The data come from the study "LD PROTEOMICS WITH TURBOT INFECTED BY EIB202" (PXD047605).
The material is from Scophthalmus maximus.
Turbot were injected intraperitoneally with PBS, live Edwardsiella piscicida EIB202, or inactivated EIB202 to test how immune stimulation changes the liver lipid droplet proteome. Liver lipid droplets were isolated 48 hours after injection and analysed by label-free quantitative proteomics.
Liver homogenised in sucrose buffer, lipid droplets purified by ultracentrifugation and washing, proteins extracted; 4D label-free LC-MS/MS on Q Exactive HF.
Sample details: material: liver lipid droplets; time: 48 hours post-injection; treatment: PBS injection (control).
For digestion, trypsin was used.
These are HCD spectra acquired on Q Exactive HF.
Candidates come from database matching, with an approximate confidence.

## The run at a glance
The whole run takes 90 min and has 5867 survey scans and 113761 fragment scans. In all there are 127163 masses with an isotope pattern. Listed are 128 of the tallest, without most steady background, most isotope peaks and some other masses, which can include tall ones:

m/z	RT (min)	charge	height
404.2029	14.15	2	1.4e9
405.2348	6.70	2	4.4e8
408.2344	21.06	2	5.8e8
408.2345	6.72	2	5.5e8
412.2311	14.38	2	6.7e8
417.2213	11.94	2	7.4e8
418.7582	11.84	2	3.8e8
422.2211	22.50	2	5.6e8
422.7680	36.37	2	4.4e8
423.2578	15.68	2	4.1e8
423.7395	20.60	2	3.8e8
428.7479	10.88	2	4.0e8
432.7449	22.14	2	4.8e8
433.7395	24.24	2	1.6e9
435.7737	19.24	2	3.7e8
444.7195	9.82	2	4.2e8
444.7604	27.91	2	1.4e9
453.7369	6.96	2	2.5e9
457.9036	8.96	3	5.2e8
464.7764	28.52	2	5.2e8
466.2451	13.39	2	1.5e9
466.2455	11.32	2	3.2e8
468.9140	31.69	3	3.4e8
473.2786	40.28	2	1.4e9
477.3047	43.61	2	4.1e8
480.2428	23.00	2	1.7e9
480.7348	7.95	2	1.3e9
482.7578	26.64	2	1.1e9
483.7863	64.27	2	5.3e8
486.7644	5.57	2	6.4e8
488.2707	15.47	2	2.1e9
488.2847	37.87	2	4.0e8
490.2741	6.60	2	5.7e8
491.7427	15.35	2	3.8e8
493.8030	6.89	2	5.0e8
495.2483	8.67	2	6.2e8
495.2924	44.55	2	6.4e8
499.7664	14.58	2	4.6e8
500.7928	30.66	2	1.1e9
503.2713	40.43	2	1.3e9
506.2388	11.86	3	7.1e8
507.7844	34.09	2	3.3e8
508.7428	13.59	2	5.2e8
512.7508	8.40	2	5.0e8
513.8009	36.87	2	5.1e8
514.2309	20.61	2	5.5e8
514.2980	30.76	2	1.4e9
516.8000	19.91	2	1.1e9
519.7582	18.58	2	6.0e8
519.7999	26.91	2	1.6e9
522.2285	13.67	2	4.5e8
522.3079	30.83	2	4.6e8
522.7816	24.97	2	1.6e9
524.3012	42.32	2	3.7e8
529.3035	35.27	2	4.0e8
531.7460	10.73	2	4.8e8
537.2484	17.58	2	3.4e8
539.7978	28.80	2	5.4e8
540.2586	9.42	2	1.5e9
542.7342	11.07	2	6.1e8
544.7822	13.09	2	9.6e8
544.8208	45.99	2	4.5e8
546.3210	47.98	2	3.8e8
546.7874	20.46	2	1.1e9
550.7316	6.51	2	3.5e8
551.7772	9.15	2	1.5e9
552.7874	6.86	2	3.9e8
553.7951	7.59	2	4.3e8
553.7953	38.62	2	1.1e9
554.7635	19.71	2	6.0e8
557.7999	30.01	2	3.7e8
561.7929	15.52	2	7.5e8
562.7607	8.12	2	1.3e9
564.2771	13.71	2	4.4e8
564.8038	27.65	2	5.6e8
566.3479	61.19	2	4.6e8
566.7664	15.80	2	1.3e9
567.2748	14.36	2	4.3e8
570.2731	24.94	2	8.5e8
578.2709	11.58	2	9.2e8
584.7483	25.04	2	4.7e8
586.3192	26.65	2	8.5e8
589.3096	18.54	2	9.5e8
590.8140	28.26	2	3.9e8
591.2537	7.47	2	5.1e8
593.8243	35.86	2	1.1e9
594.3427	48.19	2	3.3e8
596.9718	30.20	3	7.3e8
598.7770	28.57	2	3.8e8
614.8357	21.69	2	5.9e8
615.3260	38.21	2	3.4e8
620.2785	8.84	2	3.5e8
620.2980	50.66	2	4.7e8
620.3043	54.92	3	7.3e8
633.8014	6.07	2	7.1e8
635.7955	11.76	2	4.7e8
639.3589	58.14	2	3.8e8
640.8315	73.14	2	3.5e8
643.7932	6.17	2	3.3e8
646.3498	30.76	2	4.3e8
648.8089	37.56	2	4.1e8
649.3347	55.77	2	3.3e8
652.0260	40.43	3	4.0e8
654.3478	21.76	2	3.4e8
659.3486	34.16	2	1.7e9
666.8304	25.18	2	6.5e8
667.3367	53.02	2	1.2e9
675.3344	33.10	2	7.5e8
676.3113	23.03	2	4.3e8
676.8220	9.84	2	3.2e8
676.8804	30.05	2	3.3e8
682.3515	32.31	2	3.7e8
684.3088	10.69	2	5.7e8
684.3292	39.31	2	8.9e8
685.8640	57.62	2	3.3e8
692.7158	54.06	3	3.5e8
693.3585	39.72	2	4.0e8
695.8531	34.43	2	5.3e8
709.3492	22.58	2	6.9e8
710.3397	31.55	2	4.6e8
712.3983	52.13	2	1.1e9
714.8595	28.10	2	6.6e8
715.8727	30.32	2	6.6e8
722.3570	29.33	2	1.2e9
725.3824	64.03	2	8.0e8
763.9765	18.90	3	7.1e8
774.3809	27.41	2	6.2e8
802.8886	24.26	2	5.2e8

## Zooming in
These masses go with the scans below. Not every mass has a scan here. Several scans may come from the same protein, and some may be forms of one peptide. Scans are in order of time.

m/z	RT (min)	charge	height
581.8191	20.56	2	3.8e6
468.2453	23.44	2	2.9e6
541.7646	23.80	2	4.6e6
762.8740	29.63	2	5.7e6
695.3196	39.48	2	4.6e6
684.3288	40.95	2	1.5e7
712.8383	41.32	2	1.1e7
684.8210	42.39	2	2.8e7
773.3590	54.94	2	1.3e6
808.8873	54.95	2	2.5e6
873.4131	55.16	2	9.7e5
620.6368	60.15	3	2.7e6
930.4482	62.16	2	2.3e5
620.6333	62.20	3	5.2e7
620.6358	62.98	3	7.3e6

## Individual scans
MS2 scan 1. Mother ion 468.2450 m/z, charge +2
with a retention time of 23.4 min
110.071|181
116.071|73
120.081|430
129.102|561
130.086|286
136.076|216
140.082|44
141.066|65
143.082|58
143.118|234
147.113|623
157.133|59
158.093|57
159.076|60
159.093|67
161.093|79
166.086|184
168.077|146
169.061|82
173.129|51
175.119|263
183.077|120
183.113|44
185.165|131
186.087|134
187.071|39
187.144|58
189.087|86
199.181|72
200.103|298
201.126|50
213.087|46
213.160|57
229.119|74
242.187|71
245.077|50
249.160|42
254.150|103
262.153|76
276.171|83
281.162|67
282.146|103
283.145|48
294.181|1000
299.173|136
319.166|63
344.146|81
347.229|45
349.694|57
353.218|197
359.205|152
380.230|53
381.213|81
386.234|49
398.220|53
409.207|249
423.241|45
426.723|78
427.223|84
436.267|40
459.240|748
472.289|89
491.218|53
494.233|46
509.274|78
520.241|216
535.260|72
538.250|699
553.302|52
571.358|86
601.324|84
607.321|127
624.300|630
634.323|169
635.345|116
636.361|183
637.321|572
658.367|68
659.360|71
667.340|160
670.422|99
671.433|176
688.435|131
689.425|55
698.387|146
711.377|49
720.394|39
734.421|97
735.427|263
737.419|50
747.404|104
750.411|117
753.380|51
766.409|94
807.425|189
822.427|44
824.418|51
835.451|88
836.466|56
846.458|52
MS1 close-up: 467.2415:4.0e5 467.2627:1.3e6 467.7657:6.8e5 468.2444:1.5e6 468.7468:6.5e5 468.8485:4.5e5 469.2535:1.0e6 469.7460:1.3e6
Peak assignments:
147.113 → y1+ +K
294.181 → y2+ +F
409.207 → y3+ +D
538.250 → y4+ +E
637.321 → y5+ +V
319.166 → y5++
750.411 → y6+ +L
807.425 → y7+ +G
186.087 → b2+ +QG
299.173 → b3+ +L
129.102 → y1-H2O+
130.086 → y1-NH3+
276.171 → y2-H2O+
520.241 → y4-H2O+
168.077 → b2-H2O+
169.061 → b2-NH3+
281.162 → b3-H2O+
282.146 → b3-NH3+
380.230 → b4-H2O+
381.213 → b4-NH3+
509.274 → b5-H2O+
624.300 → b6-H2O+
158.093 → a2+
459.240 → parent-H2O++
185.165 → int. LV-CO
213.160 → int. LV
229.119 → int. VE
245.077 → int. ED
344.146 → int. VED
120.081 → F immonium
Possible identities: {"QGLVEDFK": "near certain, 99%"}

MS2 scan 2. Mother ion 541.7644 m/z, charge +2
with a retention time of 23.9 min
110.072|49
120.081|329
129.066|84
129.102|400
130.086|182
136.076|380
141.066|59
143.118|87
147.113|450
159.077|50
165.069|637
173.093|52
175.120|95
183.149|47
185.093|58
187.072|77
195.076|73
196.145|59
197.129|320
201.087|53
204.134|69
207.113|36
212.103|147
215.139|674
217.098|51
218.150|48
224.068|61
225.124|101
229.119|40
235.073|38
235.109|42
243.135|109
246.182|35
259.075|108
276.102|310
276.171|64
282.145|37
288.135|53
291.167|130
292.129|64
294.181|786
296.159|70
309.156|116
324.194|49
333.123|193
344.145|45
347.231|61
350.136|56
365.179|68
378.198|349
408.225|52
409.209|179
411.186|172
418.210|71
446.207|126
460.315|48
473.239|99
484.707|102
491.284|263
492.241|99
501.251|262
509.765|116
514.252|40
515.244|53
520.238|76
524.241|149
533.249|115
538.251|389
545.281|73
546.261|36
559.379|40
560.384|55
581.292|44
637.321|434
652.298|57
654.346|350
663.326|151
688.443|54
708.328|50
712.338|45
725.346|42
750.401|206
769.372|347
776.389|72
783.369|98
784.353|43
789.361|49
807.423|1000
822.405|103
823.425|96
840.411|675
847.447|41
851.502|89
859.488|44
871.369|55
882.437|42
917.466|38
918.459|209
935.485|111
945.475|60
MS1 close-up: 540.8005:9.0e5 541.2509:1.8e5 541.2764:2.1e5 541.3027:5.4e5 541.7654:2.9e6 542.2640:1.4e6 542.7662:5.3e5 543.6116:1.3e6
Compared with scan 1, the neutral mass is about 147.04 Da heavier. Shared peaks include that scan's y1+, y2+, y3+, y4+, y5+, y6+ and y7+. Moved by the same mass: scan 1's b2+ to 333.123 (b3+ here), b3+ to 446.207 (b4+ here).
Peak assignments:
147.113 → y1+ +K
294.181 → y2+ +F
409.209 → y3+ +D
538.251 → y4+ +E
637.321 → y5+ +V
750.401 → y6+ +L
807.423 → y7+ +G
935.485 → y8+ +Q
276.102 → b2+ +M(ox)Q
333.123 → b3+ +G
446.207 → b4+ +L
545.281 → b5+ +V
129.102 → y1-H2O+
130.086 → y1-NH3+
276.171 → y2-H2O+
520.238 → y4-H2O+
917.466 → y8-H2O+
918.459 → y8-NH3+
212.103 → b2-CH4SO+
259.075 → b2-NH3+
725.346 → b7-CH4SO+
418.210 → a4+
509.765 → parent-CH4SO++
533.249 → parent-NH3++
344.145 → int. VED
120.081 → F immonium
Possible identities: {"M(ox)QGLVEDFK": "near certain, 99%"}

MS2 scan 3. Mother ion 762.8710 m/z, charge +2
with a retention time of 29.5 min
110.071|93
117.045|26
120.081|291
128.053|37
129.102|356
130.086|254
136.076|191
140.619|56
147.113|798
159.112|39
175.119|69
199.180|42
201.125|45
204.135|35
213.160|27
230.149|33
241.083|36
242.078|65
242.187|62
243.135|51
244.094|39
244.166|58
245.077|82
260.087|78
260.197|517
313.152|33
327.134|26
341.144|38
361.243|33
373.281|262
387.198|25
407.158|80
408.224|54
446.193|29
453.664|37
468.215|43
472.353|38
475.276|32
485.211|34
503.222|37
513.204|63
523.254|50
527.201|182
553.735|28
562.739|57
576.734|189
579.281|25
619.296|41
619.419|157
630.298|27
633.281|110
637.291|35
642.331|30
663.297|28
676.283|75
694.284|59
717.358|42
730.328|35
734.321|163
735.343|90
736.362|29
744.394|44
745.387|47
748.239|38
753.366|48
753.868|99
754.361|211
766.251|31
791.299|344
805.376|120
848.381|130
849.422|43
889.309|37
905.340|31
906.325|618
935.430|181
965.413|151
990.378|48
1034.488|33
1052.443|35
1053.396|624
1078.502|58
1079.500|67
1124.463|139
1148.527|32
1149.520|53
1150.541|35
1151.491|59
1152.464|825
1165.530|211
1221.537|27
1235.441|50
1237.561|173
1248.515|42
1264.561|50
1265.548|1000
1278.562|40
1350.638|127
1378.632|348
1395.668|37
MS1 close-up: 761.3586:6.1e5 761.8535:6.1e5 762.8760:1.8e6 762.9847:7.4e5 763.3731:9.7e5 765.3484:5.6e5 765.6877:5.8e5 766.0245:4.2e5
Peak assignments:
147.113 → y1+ +K
260.197 → y2+ +I
373.281 → y3+ +L
472.353 → y4+ +V
619.419 → y5+ +F
387.198 → b3+ +RTE
791.299 → b6+ +C(cam)EN(deam)
906.325 → b7+ +D
453.664 → b7++
1053.396 → b8+ +F
527.201 → b8++
1152.464 → b9+ +V
576.734 → b9++
1265.548 → b10+ +L
633.281 → b10++
1378.632 → b11+ +I
129.102 → y1-H2O+
130.086 → y1-NH3+
242.187 → y2-H2O+
1350.638 → y11-H2O+
889.309 → b7-NH3+
1248.515 → b10-NH3+
1124.463 → a9+
753.868 → parent-H2O++
754.361 → parent-NH3++
213.160 → int. VL
245.077 → int. EN(deam)
120.081 → F immonium
Possible identities: {"RTEC(cam)EN(deam)DFVLIK": "near certain, 98%"}

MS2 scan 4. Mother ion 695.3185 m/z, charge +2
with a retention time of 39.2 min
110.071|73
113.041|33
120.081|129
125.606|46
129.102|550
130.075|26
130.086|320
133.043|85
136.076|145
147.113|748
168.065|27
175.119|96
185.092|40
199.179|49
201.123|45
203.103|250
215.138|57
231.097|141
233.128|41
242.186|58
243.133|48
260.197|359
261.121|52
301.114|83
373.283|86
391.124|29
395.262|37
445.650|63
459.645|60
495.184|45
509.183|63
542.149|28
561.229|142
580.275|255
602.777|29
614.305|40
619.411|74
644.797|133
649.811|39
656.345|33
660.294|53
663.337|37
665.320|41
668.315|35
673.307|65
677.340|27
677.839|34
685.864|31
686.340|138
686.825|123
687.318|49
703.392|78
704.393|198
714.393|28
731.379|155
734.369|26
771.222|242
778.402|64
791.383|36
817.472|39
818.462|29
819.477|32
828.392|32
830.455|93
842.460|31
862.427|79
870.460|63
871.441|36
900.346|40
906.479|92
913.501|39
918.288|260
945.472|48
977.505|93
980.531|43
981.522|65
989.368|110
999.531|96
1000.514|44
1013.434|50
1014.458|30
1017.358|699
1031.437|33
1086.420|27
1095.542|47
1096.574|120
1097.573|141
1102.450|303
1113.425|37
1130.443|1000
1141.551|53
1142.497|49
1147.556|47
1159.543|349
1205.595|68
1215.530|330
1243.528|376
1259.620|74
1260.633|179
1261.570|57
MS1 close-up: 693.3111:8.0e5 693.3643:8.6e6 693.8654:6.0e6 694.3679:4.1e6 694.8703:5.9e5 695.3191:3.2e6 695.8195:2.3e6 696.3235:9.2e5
Against scan 3, the neutral mass is about 135.11 Da lighter. The peaks in common include scan 3's y1+, y2+, y3+ and y5+. Shifted by that mass: scan 3's b7+ to 771.222 (b6+ here), b8+ to 918.288 (b7+ here), b9+ to 1017.358 (b8+ here), b10+ to 1130.443 (b9+ here), b11+ to 1243.528 (b10+ here).
Peak assignments:
147.113 → y1+ +K
260.197 → y2+ +I
373.283 → y3+ +L
619.411 → y5+ +FV
1159.543 → y9+
580.275 → y9++
644.797 → y10++ +E
231.097 → b2+ +TE
391.124 → b3+ +C(cam)
542.149 → b4+ +E(na)
771.222 → b6+ +ND
918.288 → b7+ +F
1017.358 → b8+ +V
1130.443 → b9+ +L
1243.528 → b10+ +I
129.102 → y1-H2O+
130.086 → y1-NH3+
242.186 → y2-H2O+
1113.425 → b9-NH3+
203.103 → a2+
989.368 → a8+
1102.450 → a9+
1215.530 → a10+
120.081 → F immonium
133.043 → C(cam) immonium
Possible identities: {"TEC(cam)ENDFVLIK plus a sodium ion in place of a proton (+21.982 Da), site not determined": "very likely, 90%"}

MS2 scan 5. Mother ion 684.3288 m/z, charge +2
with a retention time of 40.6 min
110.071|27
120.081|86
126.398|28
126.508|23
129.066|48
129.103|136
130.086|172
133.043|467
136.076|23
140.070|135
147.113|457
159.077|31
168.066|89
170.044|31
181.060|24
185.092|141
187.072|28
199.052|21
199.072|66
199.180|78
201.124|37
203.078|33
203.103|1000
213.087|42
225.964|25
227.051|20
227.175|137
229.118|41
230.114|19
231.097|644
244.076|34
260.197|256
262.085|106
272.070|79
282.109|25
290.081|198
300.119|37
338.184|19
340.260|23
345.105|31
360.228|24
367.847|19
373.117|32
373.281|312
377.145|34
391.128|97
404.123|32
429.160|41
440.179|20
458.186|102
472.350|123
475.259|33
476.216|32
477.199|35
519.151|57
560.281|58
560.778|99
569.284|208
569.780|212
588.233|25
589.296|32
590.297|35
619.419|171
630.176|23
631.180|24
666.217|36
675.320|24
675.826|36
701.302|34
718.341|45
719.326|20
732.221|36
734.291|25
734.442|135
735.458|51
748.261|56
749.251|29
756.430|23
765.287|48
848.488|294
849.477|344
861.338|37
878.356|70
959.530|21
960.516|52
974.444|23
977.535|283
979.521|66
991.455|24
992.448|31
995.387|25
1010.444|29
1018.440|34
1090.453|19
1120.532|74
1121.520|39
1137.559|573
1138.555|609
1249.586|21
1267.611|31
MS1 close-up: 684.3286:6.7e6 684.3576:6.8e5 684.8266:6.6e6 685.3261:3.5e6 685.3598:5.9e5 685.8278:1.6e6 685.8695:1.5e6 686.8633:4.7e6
Against scan 4, the neutral mass is about 21.98 Da lighter. Recurring here: that scan's b2+, b3+, y1+, y2+, y3+ and y5+. Moved by the same mass, divided by the ion's charge: scan 4's b8+ to 995.387, y9+ to 1137.559, y9++ to 569.284.
Peak assignments:
147.113 → y1+ +K
260.197 → y2+ +I
373.281 → y3+ +L
472.350 → y4+ +V
619.419 → y5+ +F
734.442 → y6+ +D
848.488 → y7+ +N
977.535 → y8+ +E
1137.559 → y9+ +C(cam)
569.284 → y9++
231.097 → b2+ +TE
391.128 → b3+ +C(cam)
995.387 → b8+
129.103 → y1-H2O+
130.086 → y1-NH3+
959.530 → y8-H2O+
1120.532 → y9-NH3+
560.281 → y9-H2O++
1249.586 → y10-NH3+
213.087 → b2-H2O+
373.117 → b3-H2O+
732.221 → b6-NH3+
1090.453 → b9-H2O+
203.103 → a2+
675.320 → parent-H2O++
199.180 → int. LI-CO
227.175 → int. LI
262.085 → int. EC(cam)-CO
272.070 → int. EC(cam)-H2O
290.081 → int. EC(cam)
360.228 → int. FVL
377.145 → int. NDF
404.123 → int. C(cam)EN
475.259 → int. DFVL
476.216 → int. NDFV
519.151 → int. C(cam)END
120.081 → F immonium
133.043 → C(cam) immonium
675.826 → parent-H2O++ isotope
1138.555 → y9+ isotope
Possible identities: {"TEC(cam)ENDFVLIK": "near certain, 99%"}

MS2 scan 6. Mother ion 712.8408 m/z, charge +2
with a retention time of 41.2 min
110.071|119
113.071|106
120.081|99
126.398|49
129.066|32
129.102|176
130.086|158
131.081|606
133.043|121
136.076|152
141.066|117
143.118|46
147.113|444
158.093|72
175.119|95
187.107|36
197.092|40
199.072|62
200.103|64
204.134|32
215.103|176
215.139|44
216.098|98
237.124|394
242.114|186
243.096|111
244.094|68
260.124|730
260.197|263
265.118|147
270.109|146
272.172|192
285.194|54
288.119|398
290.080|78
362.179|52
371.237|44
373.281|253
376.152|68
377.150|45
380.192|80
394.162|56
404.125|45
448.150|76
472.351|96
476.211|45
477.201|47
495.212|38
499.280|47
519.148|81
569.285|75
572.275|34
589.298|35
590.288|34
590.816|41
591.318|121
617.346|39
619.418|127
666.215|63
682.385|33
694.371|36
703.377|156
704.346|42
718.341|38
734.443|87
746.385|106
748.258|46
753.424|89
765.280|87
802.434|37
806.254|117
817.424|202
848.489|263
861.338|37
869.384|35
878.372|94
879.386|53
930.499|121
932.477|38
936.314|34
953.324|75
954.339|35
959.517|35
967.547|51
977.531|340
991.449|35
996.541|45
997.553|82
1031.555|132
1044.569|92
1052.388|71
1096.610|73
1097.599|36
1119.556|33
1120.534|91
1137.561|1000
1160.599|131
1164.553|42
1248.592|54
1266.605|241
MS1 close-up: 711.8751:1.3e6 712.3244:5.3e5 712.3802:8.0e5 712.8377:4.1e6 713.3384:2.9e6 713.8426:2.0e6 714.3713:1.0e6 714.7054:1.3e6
Peak assignments:
147.113 → y1+ +K
260.197 → y2+ +I
373.281 → y3+ +L
472.351 → y4+ +V
619.418 → y5+ +F
734.443 → y6+ +D
848.489 → y7+ +N
977.531 → y8+ +E
1137.561 → y9+ +C(cam)
569.285 → y9++
1266.605 → y10+ +E
288.119 → b2+ +(cam)-TE
448.150 → b3+ +C(cam)
806.254 → b6+ +END
953.324 → b7+ +F
129.102 → y1-H2O+
130.086 → y1-NH3+
959.517 → y8-H2O+
1119.556 → y9-H2O+
1120.534 → y9-NH3+
1248.592 → y10-H2O+
270.109 → b2-H2O+
131.081 → a1+
260.124 → a2+
216.098 → int. EN-CO
244.094 → int. EN
290.080 → int. EC(cam)
404.125 → int. C(cam)EN
476.211 → int. NDFV
519.148 → int. C(cam)END
120.081 → F immonium
133.043 → C(cam) immonium
Possible identities: {"(cam)-TEC(cam)ENDFVLIK": "toss-up, 50%"}

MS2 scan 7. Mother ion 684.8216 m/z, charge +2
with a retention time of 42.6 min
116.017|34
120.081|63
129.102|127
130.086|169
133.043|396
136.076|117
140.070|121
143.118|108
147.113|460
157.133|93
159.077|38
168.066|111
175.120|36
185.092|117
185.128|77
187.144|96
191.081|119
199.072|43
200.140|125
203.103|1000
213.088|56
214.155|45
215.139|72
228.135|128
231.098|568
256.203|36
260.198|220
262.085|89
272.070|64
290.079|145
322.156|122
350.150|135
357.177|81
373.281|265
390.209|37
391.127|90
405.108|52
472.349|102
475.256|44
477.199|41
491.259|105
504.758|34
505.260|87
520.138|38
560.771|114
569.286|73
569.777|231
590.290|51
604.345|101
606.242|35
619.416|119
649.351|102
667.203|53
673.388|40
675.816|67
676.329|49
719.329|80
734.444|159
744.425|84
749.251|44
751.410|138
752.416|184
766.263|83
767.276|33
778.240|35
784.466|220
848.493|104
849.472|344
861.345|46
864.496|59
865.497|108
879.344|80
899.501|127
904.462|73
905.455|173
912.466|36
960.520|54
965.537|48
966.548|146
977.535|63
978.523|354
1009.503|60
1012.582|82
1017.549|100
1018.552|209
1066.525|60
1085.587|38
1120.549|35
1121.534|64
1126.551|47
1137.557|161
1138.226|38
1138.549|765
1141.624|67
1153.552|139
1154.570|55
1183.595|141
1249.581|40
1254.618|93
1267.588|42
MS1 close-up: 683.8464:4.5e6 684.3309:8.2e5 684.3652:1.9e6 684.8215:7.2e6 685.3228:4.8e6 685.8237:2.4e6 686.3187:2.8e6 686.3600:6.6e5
Against scan 5, the neutral mass is about 0.99 Da heavier. Shared peaks include that scan's b2+, b3+, y1+, y2+, y3+, y4+, y5+ and y6+. Shifted by that mass, divided by the ion's charge: that scan's y7+ to 849.472, y8+ to 978.523, y9+ to 1138.549, y9++ to 569.777.
Peak assignments:
147.113 → y1+ +K
260.198 → y2+ +I
373.281 → y3+ +L
472.349 → y4+ +V
619.416 → y5+ +F
734.444 → y6+ +D
849.472 → y7+ +N(deam)
978.523 → y8+ +E
1138.549 → y9+ +C(cam)
569.777 → y9++
1267.588 → y10+ +E
231.098 → b2+ +TE
391.127 → b3+ +C(cam)
129.102 → y1-H2O+
130.086 → y1-NH3+
1120.549 → y9-H2O+
560.771 → y9-H2O++
1249.581 → y10-H2O+
213.088 → b2-H2O+
203.103 → a2+
675.816 → parent-H2O++
262.085 → int. EC(cam)-CO
272.070 → int. EC(cam)-H2O
290.079 → int. EC(cam)
405.108 → int. C(cam)EN(deam)
475.256 → int. DFVL
477.199 → int. N(deam)DFV
520.138 → int. C(cam)EN(deam)D
120.081 → F immonium
133.043 → C(cam) immonium
Possible identities: {"TEC(cam)EN(deam)DFVLIK": "near certain, 99%"}

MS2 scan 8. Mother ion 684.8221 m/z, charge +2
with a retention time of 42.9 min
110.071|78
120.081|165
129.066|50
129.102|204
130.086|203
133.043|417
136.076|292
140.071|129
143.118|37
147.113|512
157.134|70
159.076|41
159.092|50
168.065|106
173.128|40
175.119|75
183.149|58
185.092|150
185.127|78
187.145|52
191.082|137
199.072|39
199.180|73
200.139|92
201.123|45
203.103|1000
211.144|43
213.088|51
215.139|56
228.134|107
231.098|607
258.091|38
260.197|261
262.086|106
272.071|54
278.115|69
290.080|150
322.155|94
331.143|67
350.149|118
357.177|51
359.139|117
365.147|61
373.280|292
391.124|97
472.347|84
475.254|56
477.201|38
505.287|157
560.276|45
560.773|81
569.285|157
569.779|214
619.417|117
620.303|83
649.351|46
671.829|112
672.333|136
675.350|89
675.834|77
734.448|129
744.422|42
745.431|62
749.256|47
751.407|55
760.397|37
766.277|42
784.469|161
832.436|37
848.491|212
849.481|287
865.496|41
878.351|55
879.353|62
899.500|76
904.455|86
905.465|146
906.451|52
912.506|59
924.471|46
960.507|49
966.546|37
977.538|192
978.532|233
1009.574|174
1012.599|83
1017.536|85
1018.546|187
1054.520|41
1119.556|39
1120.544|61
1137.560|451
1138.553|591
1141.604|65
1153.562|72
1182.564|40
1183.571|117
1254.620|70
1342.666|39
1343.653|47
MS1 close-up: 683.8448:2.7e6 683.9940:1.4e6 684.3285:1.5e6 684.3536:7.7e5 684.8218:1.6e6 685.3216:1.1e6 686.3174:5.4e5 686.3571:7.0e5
Peak assignments:
147.113 → y1+ +K
260.197 → y2+ +I
373.280 → y3+ +L
472.347 → y4+ +V
619.417 → y5+ +F
734.448 → y6+ +D
848.491 → y7+ +N
977.538 → y8+ +E
1137.560 → y9+ +C(cam)
569.285 → y9++
231.098 → b2+ +TE
391.124 → b3+ +C(cam)
129.102 → y1-H2O+
130.086 → y1-NH3+
960.507 → y8-NH3+
1119.556 → y9-H2O+
1120.544 → y9-NH3+
560.276 → y9-H2O++
560.773 → y9-NH3++
213.088 → b2-H2O+
203.103 → a2+
475.254 → int. DFVL
120.081 → F immonium
133.043 → C(cam) immonium
Possible identities: {"TEC(cam)ENDFVLIK via the M+1 peak": "toss-up, 50%", "TEC(cam)EN(deam)DFVLIK": "long shot, 35%"}

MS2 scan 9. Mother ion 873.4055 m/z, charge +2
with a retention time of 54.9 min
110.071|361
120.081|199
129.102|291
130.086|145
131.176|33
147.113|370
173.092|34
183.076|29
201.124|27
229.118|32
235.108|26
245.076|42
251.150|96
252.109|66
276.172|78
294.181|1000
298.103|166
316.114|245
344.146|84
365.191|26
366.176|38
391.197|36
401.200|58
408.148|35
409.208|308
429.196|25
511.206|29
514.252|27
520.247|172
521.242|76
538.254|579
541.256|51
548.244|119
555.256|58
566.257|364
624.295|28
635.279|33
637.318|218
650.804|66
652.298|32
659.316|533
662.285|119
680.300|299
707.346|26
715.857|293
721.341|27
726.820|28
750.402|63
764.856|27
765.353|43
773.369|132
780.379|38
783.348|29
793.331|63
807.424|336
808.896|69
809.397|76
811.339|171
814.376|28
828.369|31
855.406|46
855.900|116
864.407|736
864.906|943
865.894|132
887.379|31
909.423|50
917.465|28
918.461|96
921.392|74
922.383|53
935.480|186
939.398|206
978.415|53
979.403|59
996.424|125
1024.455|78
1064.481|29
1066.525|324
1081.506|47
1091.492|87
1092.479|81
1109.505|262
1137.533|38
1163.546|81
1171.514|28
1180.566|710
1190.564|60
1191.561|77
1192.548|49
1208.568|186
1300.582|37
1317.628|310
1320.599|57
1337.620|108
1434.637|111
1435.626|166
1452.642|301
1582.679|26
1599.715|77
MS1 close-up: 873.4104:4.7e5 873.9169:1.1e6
Compared with scan 1, the neutral mass is about 810.32 Da heavier. Recurring here: that scan's y1+, y2+, y3+, y4+, y5+, y6+ and y7+. Shifted by that mass: scan 1's b2+ to 996.424 (b9+ here), b3+ to 1109.505 (b10+ here).
Peak assignments:
147.113 → y1+ +K
294.181 → y2+ +F
409.208 → y3+ +D
538.254 → y4+ +E
637.318 → y5+ +V
750.402 → y6+ +L
807.424 → y7+ +G
935.480 → y8+ +Q
1066.525 → y9+ +M
1180.566 → y10+ +N
1317.628 → y11+ +H
659.316 → y11++
715.857 → y12++ +L
773.369 → y13++ +D
808.896 → y14++ +A
316.114 → b3+ +EAD
429.196 → b4+ +L
566.257 → b5+ +H
680.300 → b6+ +N
811.339 → b7+ +M
939.398 → b8+ +Q
996.424 → b9+ +G
1109.505 → b10+ +L
555.256 → b10++
1208.568 → b11+ +V
1337.620 → b12+ +E
1452.642 → b13+ +D
726.820 → b13++
1599.715 → b14+ +F
129.102 → y1-H2O+
130.086 → y1-NH3+
276.172 → y2-H2O+
391.197 → y3-H2O+
917.465 → y8-H2O+
918.461 → y8-NH3+
1163.546 → y10-NH3+
650.804 → y11-NH3++
707.346 → y12-NH3++
764.856 → y13-NH3++
183.076 → b2-H2O+
298.103 → b3-H2O+
548.244 → b5-H2O+
662.285 → b6-H2O+
793.331 → b7-H2O+
921.392 → b8-H2O+
978.415 → b9-H2O+
979.403 → b9-NH3+
1091.492 → b10-H2O+
1092.479 → b10-NH3+
1190.564 → b11-H2O+
1320.599 → b12-NH3+
1434.637 → b13-H2O+
1435.626 → b13-NH3+
1582.679 → b14-NH3+
173.092 → a2+
401.200 → a4+
783.348 → a7+
1081.506 → a10+
864.407 → parent-H2O++
864.906 → parent-NH3++
201.124 → int. DL-CO
229.118 → int. DL
245.076 → int. ED
251.150 → int. LH
252.109 → int. HN
344.146 → int. VED
365.191 → int. LHN
366.176 → int. DLH
511.206 → int. HNMQ
110.071 → H immonium
120.081 → F immonium
765.353 → y13-NH3++ isotope
809.397 → y14++ isotope
1191.561 → b11-H2O+ isotope
Possible identities: {"EADLHNMQGLVEDFK": "very likely, 90%"}

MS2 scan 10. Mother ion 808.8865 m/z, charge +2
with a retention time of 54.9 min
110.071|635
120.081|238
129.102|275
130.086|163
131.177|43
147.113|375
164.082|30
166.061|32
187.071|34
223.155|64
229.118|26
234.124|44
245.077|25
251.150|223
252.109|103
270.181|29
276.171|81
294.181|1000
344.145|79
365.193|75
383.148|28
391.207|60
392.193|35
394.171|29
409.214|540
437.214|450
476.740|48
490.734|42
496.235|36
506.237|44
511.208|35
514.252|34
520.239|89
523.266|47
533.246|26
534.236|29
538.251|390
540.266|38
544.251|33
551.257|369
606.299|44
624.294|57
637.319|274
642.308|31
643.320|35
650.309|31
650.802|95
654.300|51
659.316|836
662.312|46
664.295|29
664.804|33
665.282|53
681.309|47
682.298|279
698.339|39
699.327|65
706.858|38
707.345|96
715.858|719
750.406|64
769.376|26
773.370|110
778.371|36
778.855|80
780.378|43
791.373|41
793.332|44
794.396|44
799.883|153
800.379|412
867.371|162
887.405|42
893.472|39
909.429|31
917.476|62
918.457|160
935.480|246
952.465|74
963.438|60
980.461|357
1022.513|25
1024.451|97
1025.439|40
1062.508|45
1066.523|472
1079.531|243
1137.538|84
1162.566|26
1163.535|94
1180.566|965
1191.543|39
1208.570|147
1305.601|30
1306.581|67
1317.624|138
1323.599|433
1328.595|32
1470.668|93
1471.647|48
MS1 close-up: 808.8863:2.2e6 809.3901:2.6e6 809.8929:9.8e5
Compared with scan 9, the neutral mass is about 129.04 Da lighter. Shared peaks include scan 9's y6+, y8+, y9+, y10+, y11+, y11++, y12++ and y13++. Moved by the same mass: that scan's b3+ to 187.071 (b2+ here), b5+ to 437.214 (b4+ here), b6+ to 551.257 (b5+ here), b7+ to 682.298 (b6+ here), b9+ to 867.371 (b8+ here).
Peak assignments:
147.113 → y1+ +K
294.181 → y2+ +F
538.251 → y4+ +ED
637.319 → y5+ +V
750.406 → y6+ +L
935.480 → y8+ +QG
1066.523 → y9+ +M
1180.566 → y10+ +N
1317.624 → y11+ +H
659.316 → y11++
715.858 → y12++ +L
773.370 → y13++ +D
187.071 → b2+ +AD
437.214 → b4+ +LH
551.257 → b5+ +N
682.298 → b6+ +M
867.371 → b8+ +QG
980.461 → b9+ +L
490.734 → b9++
1079.531 → b10+ +V
540.266 → b10++
1208.570 → b11+ +E
1323.599 → b12+ +D
1470.668 → b13+ +F
129.102 → y1-H2O+
130.086 → y1-NH3+
276.171 → y2-H2O+
520.239 → y4-H2O+
917.476 → y8-H2O+
918.457 → y8-NH3+
1162.566 → y10-H2O+
1163.535 → y10-NH3+
650.309 → y11-H2O++
650.802 → y11-NH3++
706.858 → y12-H2O++
707.345 → y12-NH3++
533.246 → b5-H2O+
534.236 → b5-NH3+
793.332 → b7-NH3+
963.438 → b9-NH3+
1062.508 → b10-NH3+
1191.543 → b11-NH3+
1305.601 → b12-H2O+
1306.581 → b12-NH3+
523.266 → a5+
654.300 → a6+
952.465 → a9+
799.883 → parent-H2O++
800.379 → parent-NH3++
223.155 → int. LH-CO
229.118 → int. DL
245.077 → int. ED
251.150 → int. LH
252.109 → int. HN
270.181 → int. GLV
344.145 → int. VED
365.193 → int. LHN
383.148 → int. HNM
496.235 → int. LHNM
511.208 → int. HNMQ
110.071 → H immonium
120.081 → F immonium
Possible identities: {"ADLHNMQGLVEDFK": "near certain, 99%"}

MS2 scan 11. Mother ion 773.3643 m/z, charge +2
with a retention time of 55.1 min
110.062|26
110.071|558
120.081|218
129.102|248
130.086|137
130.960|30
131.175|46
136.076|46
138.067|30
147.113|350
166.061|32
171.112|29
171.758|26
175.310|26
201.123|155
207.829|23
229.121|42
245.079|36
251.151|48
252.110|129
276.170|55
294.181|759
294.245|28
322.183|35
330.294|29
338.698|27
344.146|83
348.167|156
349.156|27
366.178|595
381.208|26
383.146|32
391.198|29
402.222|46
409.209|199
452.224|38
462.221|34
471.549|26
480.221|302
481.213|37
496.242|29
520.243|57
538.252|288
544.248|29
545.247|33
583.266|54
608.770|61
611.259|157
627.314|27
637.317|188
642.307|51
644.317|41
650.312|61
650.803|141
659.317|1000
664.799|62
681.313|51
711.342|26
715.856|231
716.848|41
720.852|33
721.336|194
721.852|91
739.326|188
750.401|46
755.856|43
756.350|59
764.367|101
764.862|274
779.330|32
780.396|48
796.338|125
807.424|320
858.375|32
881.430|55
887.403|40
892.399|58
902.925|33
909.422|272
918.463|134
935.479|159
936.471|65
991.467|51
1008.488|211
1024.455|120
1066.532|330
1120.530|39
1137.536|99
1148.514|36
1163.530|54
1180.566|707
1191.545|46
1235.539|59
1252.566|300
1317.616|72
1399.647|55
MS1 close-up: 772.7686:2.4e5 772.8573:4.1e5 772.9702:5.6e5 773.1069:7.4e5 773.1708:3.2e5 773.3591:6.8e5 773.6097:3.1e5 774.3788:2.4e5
Compared with scan 10, the neutral mass is about 71.04 Da lighter. The two peak together, so the shorter may have broken off the longer in the ion source. Shared peaks include scan 10's y5+, y6+, y8+, y9+, y10+, y11+, y11++ and y12++. Moved by the same mass: that scan's b4+ to 366.178 (b3+ here), b5+ to 480.221 (b4+ here), b6+ to 611.259 (b5+ here), b8+ to 796.338 (b7+ here), b9+ to 909.422 (b8+ here).
Peak assignments:
147.113 → y1+ +K
294.181 → y2+ +F
409.209 → y3+ +D
538.252 → y4+ +E
637.317 → y5+ +V
750.401 → y6+ +L
807.424 → y7+ +G
935.479 → y8+ +Q
1066.532 → y9+ +M
1180.566 → y10+ +N
1317.616 → y11+ +H
659.317 → y11++
715.856 → y12++ +L
229.121 → b2+ +DL
366.178 → b3+ +H
480.221 → b4+ +N
611.259 → b5+ +M
739.326 → b6+ +Q
796.338 → b7+ +G
909.422 → b8+ +L
1008.488 → b9+ +V
1137.536 → b10+ +E
1252.566 → b11+ +D
1399.647 → b12+ +F
129.102 → y1-H2O+
130.086 → y1-NH3+
276.170 → y2-H2O+
391.198 → y3-H2O+
520.243 → y4-H2O+
918.463 → y8-NH3+
1163.530 → y10-NH3+
650.312 → y11-H2O++
650.803 → y11-NH3++
348.167 → b3-H2O+
892.399 → b8-NH3+
991.467 → b9-NH3+
496.242 → b9-NH3++
1235.539 → b11-NH3+
201.123 → a2+
452.224 → a4+
583.266 → a5+
881.430 → a8+
764.367 → parent-H2O++
764.862 → parent-NH3++
171.112 → int. GL
245.079 → int. ED
251.151 → int. LH
252.110 → int. HN
344.146 → int. VED
110.071 → H immonium
120.081 → F immonium
Possible identities: {"DLHNMQGLVEDFK": "very likely, 90%"}

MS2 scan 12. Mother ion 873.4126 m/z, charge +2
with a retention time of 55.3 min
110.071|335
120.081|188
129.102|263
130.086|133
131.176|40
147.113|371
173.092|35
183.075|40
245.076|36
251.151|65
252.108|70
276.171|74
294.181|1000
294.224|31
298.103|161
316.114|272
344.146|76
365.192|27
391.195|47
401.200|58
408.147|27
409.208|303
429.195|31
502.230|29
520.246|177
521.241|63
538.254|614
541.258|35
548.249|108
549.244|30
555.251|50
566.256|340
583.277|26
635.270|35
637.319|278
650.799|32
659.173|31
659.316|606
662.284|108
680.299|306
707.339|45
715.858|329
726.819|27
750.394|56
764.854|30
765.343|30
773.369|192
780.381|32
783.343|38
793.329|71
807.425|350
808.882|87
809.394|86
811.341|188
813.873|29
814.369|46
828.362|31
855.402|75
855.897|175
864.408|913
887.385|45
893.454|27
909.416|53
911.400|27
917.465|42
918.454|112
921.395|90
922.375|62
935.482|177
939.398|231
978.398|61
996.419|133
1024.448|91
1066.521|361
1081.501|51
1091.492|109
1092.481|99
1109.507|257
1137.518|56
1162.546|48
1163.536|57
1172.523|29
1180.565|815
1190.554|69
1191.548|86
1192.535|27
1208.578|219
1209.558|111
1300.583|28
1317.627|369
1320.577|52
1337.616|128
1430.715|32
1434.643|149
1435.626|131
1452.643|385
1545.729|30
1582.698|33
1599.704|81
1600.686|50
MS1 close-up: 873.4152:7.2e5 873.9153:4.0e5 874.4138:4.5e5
Same precursor as scan 9 and at about the same time. Shared peaks include that scan's y8+, y9+, y10+, y11+, y11++, y12++, y13++ and y14++.
Peak assignments:
147.113 → y1+ +K
294.181 → y2+ +F
409.208 → y3+ +D
538.254 → y4+ +E
637.319 → y5+ +V
807.425 → y7+ +GL
935.482 → y8+ +Q
1066.521 → y9+ +M
1180.565 → y10+ +N
1317.627 → y11+ +H
659.316 → y11++
1430.715 → y12+ +L
715.858 → y12++
1545.729 → y13+ +D
773.369 → y13++
808.882 → y14++ +A
316.114 → b3+ +EAD
429.195 → b4+ +L
566.256 → b5+ +H
680.299 → b6+ +N
811.341 → b7+ +M
939.398 → b8+ +Q
996.419 → b9+ +G
1109.507 → b10+ +L
555.251 → b10++
1208.578 → b11+ +V
1337.616 → b12+ +E
1452.643 → b13+ +D
726.819 → b13++
1599.704 → b14+ +F
129.102 → y1-H2O+
130.086 → y1-NH3+
276.171 → y2-H2O+
391.195 → y3-H2O+
917.465 → y8-H2O+
918.454 → y8-NH3+
1162.546 → y10-H2O+
1163.536 → y10-NH3+
650.799 → y11-NH3++
707.339 → y12-NH3++
764.854 → y13-NH3++
183.075 → b2-H2O+
298.103 → b3-H2O+
548.249 → b5-H2O+
662.284 → b6-H2O+
793.329 → b7-H2O+
921.395 → b8-H2O+
922.375 → b8-NH3+
1091.492 → b10-H2O+
1092.481 → b10-NH3+
1190.554 → b11-H2O+
1191.548 → b11-NH3+
1320.577 → b12-NH3+
1434.643 → b13-H2O+
1435.626 → b13-NH3+
173.092 → a2+
401.200 → a4+
783.343 → a7+
911.400 → a8+
864.408 → parent-H2O++
245.076 → int. ED
251.151 → int. LH
252.108 → int. HN
344.146 → int. VED
365.192 → int. LHN
110.071 → H immonium
120.081 → F immonium
Possible identities: {"EADLHNMQGLVEDFK": "near certain, 99%"}

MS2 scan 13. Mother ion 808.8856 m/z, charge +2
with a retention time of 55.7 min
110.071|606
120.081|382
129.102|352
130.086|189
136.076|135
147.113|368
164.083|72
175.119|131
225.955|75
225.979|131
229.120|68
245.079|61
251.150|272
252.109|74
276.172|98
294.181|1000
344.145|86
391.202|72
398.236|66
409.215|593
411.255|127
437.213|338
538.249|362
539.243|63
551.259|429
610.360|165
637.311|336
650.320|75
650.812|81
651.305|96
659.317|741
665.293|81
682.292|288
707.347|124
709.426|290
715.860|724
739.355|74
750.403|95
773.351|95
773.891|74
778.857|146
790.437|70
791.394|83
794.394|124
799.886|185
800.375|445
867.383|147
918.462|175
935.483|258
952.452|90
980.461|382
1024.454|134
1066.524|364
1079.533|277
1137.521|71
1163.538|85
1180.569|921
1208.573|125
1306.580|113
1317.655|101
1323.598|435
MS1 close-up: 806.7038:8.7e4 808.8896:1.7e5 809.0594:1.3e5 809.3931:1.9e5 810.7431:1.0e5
The same precursor as scan 10. The peaks in common include scan 10's y4+, y5+, y6+, y8+, y9+, y10+, y11++ and y12++.
Peak assignments:
147.113 → y1+ +K
294.181 → y2+ +F
409.215 → y3+ +D
538.249 → y4+ +E
637.311 → y5+ +V
750.403 → y6+ +L
935.483 → y8+ +QG
1066.524 → y9+ +M
1180.569 → y10+ +N
659.317 → y11++ +H
715.860 → y12++ +L
437.213 → b4+
551.259 → b5+ +N
682.292 → b6+ +M
867.383 → b8+ +QG
980.461 → b9+ +L
1079.533 → b10+ +V
1208.573 → b11+ +E
1323.598 → b12+ +D
129.102 → y1-H2O+
130.086 → y1-NH3+
276.172 → y2-H2O+
391.202 → y3-H2O+
918.462 → y8-NH3+
1163.538 → y10-NH3+
650.320 → y11-H2O++
650.812 → y11-NH3++
707.347 → y12-NH3++
1306.580 → b12-NH3+
799.886 → parent-H2O++
800.375 → parent-NH3++
229.120 → int. DL
251.150 → int. LH
252.109 → int. HN
344.145 → int. VED
110.071 → H immonium
120.081 → F immonium
Possible identities: {"ADLHNMQGLVEDFK": "very likely, 90%"}

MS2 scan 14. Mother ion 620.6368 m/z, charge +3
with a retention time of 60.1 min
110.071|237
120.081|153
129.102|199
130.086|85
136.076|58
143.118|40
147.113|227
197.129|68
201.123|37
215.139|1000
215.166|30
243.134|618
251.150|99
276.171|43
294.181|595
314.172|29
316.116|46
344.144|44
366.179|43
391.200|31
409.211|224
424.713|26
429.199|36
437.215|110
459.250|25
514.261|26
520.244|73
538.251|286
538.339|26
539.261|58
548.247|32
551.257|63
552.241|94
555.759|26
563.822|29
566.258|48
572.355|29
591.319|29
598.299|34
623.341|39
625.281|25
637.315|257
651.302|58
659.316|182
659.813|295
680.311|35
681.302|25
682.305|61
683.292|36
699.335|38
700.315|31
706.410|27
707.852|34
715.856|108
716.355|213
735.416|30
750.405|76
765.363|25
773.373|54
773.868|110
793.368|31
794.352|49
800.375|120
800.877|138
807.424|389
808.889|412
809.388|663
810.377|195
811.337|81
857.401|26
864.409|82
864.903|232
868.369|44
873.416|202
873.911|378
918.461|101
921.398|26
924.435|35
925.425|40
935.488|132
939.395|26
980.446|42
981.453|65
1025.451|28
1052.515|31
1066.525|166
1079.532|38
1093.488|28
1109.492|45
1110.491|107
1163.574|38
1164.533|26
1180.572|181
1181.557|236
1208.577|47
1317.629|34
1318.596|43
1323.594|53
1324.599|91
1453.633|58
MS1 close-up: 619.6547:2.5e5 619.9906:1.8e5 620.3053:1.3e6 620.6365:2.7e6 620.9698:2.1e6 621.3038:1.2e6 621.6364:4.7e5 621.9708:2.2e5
Against scan 12, this peptide measures about 114.08 Da heavier. Shared peaks include scan 12's y1+, y2+, y3+, y4+, y5+, y7+, y8+ and y9+. Shifted by that mass, divided by the ion's charge: that scan's b7+ to 925.425 (b8+ here), b9+ to 1110.491 (b10+ here), y11++ to 716.355 (y12++ here).
Peak assignments:
147.113 → y1+ +K
294.181 → y2+ +F
409.211 → y3+ +D
538.251 → y4+ +E
637.315 → y5+ +V
750.405 → y6+ +L
807.424 → y7+ +G
935.488 → y8+ +Q
1066.525 → y9+ +M
1181.557 → y10+ +N(deam)
1318.596 → y11+ +H
659.813 → y11++
716.355 → y12++ +L
773.868 → y13++ +D
809.388 → y14++ +A
873.911 → y15++ +E
243.134 → b2+ +LE
314.172 → b3+ +A
429.199 → b4+ +D
794.352 → b7+ +LHN(deam)
925.425 → b8+ +M
1110.491 → b10+ +QG
555.759 → b10++
857.401 → b15++
129.102 → y1-H2O+
130.086 → y1-NH3+
276.171 → y2-H2O+
391.200 → y3-H2O+
520.244 → y4-H2O+
918.461 → y8-NH3+
1164.533 → y10-NH3+
651.302 → y11-NH3++
765.363 → y13-NH3++
800.375 → y14-H2O++
800.877 → y14-NH3++
864.903 → y15-H2O++
215.139 → a2+
251.150 → int. LH
316.116 → int. EAD
344.144 → int. VED
366.179 → int. DLH
437.215 → int. ADLH
110.071 → H immonium
120.081 → F immonium
Possible identities: {"LEADLHN(deam)MQGLVEDFK": "very likely, 90%", "LEADLHNMQGLVEDFK via the M+1 peak": "long shot, 5%"}

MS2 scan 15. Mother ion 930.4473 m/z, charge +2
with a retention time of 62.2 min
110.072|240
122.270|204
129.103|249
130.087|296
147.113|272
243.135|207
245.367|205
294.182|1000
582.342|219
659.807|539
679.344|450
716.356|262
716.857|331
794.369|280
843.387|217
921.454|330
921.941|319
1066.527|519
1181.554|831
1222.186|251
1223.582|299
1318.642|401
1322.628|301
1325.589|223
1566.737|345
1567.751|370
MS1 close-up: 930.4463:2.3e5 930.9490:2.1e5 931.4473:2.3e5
The same neutral mass as scan 14, in a different charge state, but 2 min later. The peaks in common include that scan's b2+, b7+, y1+, y2+, y9+, y10+, y11++ and y12++.
Peak assignments:
147.113 → y1+ +K
294.182 → y2+ +F
1066.527 → y9+
1181.554 → y10+ +N(deam)
659.807 → y11++ +H
716.356 → y12++ +L
243.135 → b2+ +LE
679.344 → b6+
794.369 → b7+ +N(deam)
1223.582 → b11+
129.103 → y1-H2O+
130.087 → y1-NH3+
921.941 → parent-NH3++
110.072 → H immonium
716.857 → y12++ isotope
Possible identities: {"LEADLHN(deam)MQGLVEDFK": "near certain, 99%"}

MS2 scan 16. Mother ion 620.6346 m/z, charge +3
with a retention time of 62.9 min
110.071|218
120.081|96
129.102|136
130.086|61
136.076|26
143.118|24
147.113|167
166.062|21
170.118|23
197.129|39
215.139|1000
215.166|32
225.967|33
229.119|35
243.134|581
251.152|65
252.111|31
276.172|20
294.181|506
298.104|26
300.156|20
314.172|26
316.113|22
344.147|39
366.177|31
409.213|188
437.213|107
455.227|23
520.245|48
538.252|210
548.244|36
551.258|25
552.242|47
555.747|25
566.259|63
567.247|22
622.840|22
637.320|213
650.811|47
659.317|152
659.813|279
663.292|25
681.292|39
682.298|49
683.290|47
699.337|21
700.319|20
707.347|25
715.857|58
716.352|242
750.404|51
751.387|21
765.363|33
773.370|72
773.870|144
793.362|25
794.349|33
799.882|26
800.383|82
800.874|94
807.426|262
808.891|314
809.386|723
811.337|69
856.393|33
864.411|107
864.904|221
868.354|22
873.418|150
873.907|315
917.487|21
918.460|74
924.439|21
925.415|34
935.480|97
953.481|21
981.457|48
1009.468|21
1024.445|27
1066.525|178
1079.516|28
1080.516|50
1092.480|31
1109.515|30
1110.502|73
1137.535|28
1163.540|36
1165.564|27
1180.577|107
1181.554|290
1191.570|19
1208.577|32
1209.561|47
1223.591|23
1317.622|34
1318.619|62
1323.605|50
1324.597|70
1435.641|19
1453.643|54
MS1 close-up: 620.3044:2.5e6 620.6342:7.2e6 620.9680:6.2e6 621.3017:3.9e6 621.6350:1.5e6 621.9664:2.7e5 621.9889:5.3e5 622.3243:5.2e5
Same neutral mass as scan 15, at another charge. Recurring here: that scan's b2+, b11+, y1+, y2+, y9+, y10+, y11++ and y12++.
Peak assignments:
147.113 → y1+ +K
294.181 → y2+ +F
409.213 → y3+ +D
538.252 → y4+ +E
637.320 → y5+ +V
750.404 → y6+ +L
807.426 → y7+ +G
935.480 → y8+ +Q
1066.525 → y9+ +M
1181.554 → y10+ +N(deam)
1318.619 → y11+ +H
659.813 → y11++
716.352 → y12++ +L
773.870 → y13++ +D
809.386 → y14++ +A
873.907 → y15++ +E
243.134 → b2+ +LE
314.172 → b3+ +A
925.415 → b8+
1110.502 → b10+ +QG
555.747 → b10++
1223.591 → b11+ +L
129.102 → y1-H2O+
130.086 → y1-NH3+
276.172 → y2-H2O+
520.245 → y4-H2O+
917.487 → y8-H2O+
918.460 → y8-NH3+
1163.540 → y10-H2O+
650.811 → y11-H2O++
707.347 → y12-H2O++
765.363 → y13-NH3++
800.383 → y14-H2O++
800.874 → y14-NH3++
864.904 → y15-H2O++
1092.480 → b10-H2O+
215.139 → a2+
229.119 → int. DL
251.152 → int. LH
298.104 → int. EAD-H2O
300.156 → int. ADL
316.113 → int. EAD
344.147 → int. VED
366.177 → int. DLH
437.213 → int. ADLH
110.071 → H immonium
120.081 → F immonium
Possible identities: {"LEADLHN(deam)MQGLVEDFK": "near certain, 98%"}

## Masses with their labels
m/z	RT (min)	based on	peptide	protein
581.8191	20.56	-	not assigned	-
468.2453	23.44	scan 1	QGLVEDFK	Keratin 8 (A0A8D2ZVV4) (or a close relative)
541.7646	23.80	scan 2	M(ox)QGLVEDFK	Keratin 8 (A0A8D2ZVV4) (or a close relative)
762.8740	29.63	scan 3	RTEC(cam)EN(deam)DFVLIK	Keratin 8 (A0A8D2ZVV4) (or a close relative)
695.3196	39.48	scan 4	TEC(cam)ENDFVLIK + a sodium ion in place of a proton (+21.982 Da) (site open)	Keratin 8 (A0A8D2ZVV4) (or a close relative)
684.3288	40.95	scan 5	TEC(cam)ENDFVLIK	Keratin 8 (A0A8D2ZVV4) (or a close relative)
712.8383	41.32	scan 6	(cam)-TEC(cam)ENDFVLIK (only a guess)	Keratin 8 (A0A8D2ZVV4) (or a close relative), if the peptide is right
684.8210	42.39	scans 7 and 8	TEC(cam)EN(deam)DFVLIK	Keratin 8 (A0A8D2ZVV4) (or a close relative)
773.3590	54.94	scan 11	DLHNMQGLVEDFK	Keratin 8 (A0A8D2ZVV4) (or a close relative)
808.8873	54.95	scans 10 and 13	ADLHNMQGLVEDFK	Keratin 8 (A0A8D2ZVV4) (or a close relative)
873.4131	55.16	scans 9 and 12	EADLHNMQGLVEDFK	Keratin 8 (A0A8D2ZVV4) (or a close relative)
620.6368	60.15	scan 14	LEADLHN(deam)MQGLVEDFK	Keratin 8 (A0A8D2ZVV4) (or a close relative)
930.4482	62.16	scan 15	LEADLHN(deam)MQGLVEDFK	Keratin 8 (A0A8D2ZVV4) (or a close relative)
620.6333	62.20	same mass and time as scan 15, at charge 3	LEADLHN(deam)MQGLVEDFK	Keratin 8 (A0A8D2ZVV4) (or a close relative)
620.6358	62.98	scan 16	LEADLHN(deam)MQGLVEDFK	Keratin 8 (A0A8D2ZVV4) (or a close relative)

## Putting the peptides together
- Scans 1, 2, 3, 4, 5, 7, 8, 9, 10, 11, 12, 13, 14, 15 and 16: 8 peptides of Keratin 8 (LOC118316376, A0A8D2ZVV4). These scans cover residues 288-303 and 313-324 of its 639 residues. Scan 6 may belong here too.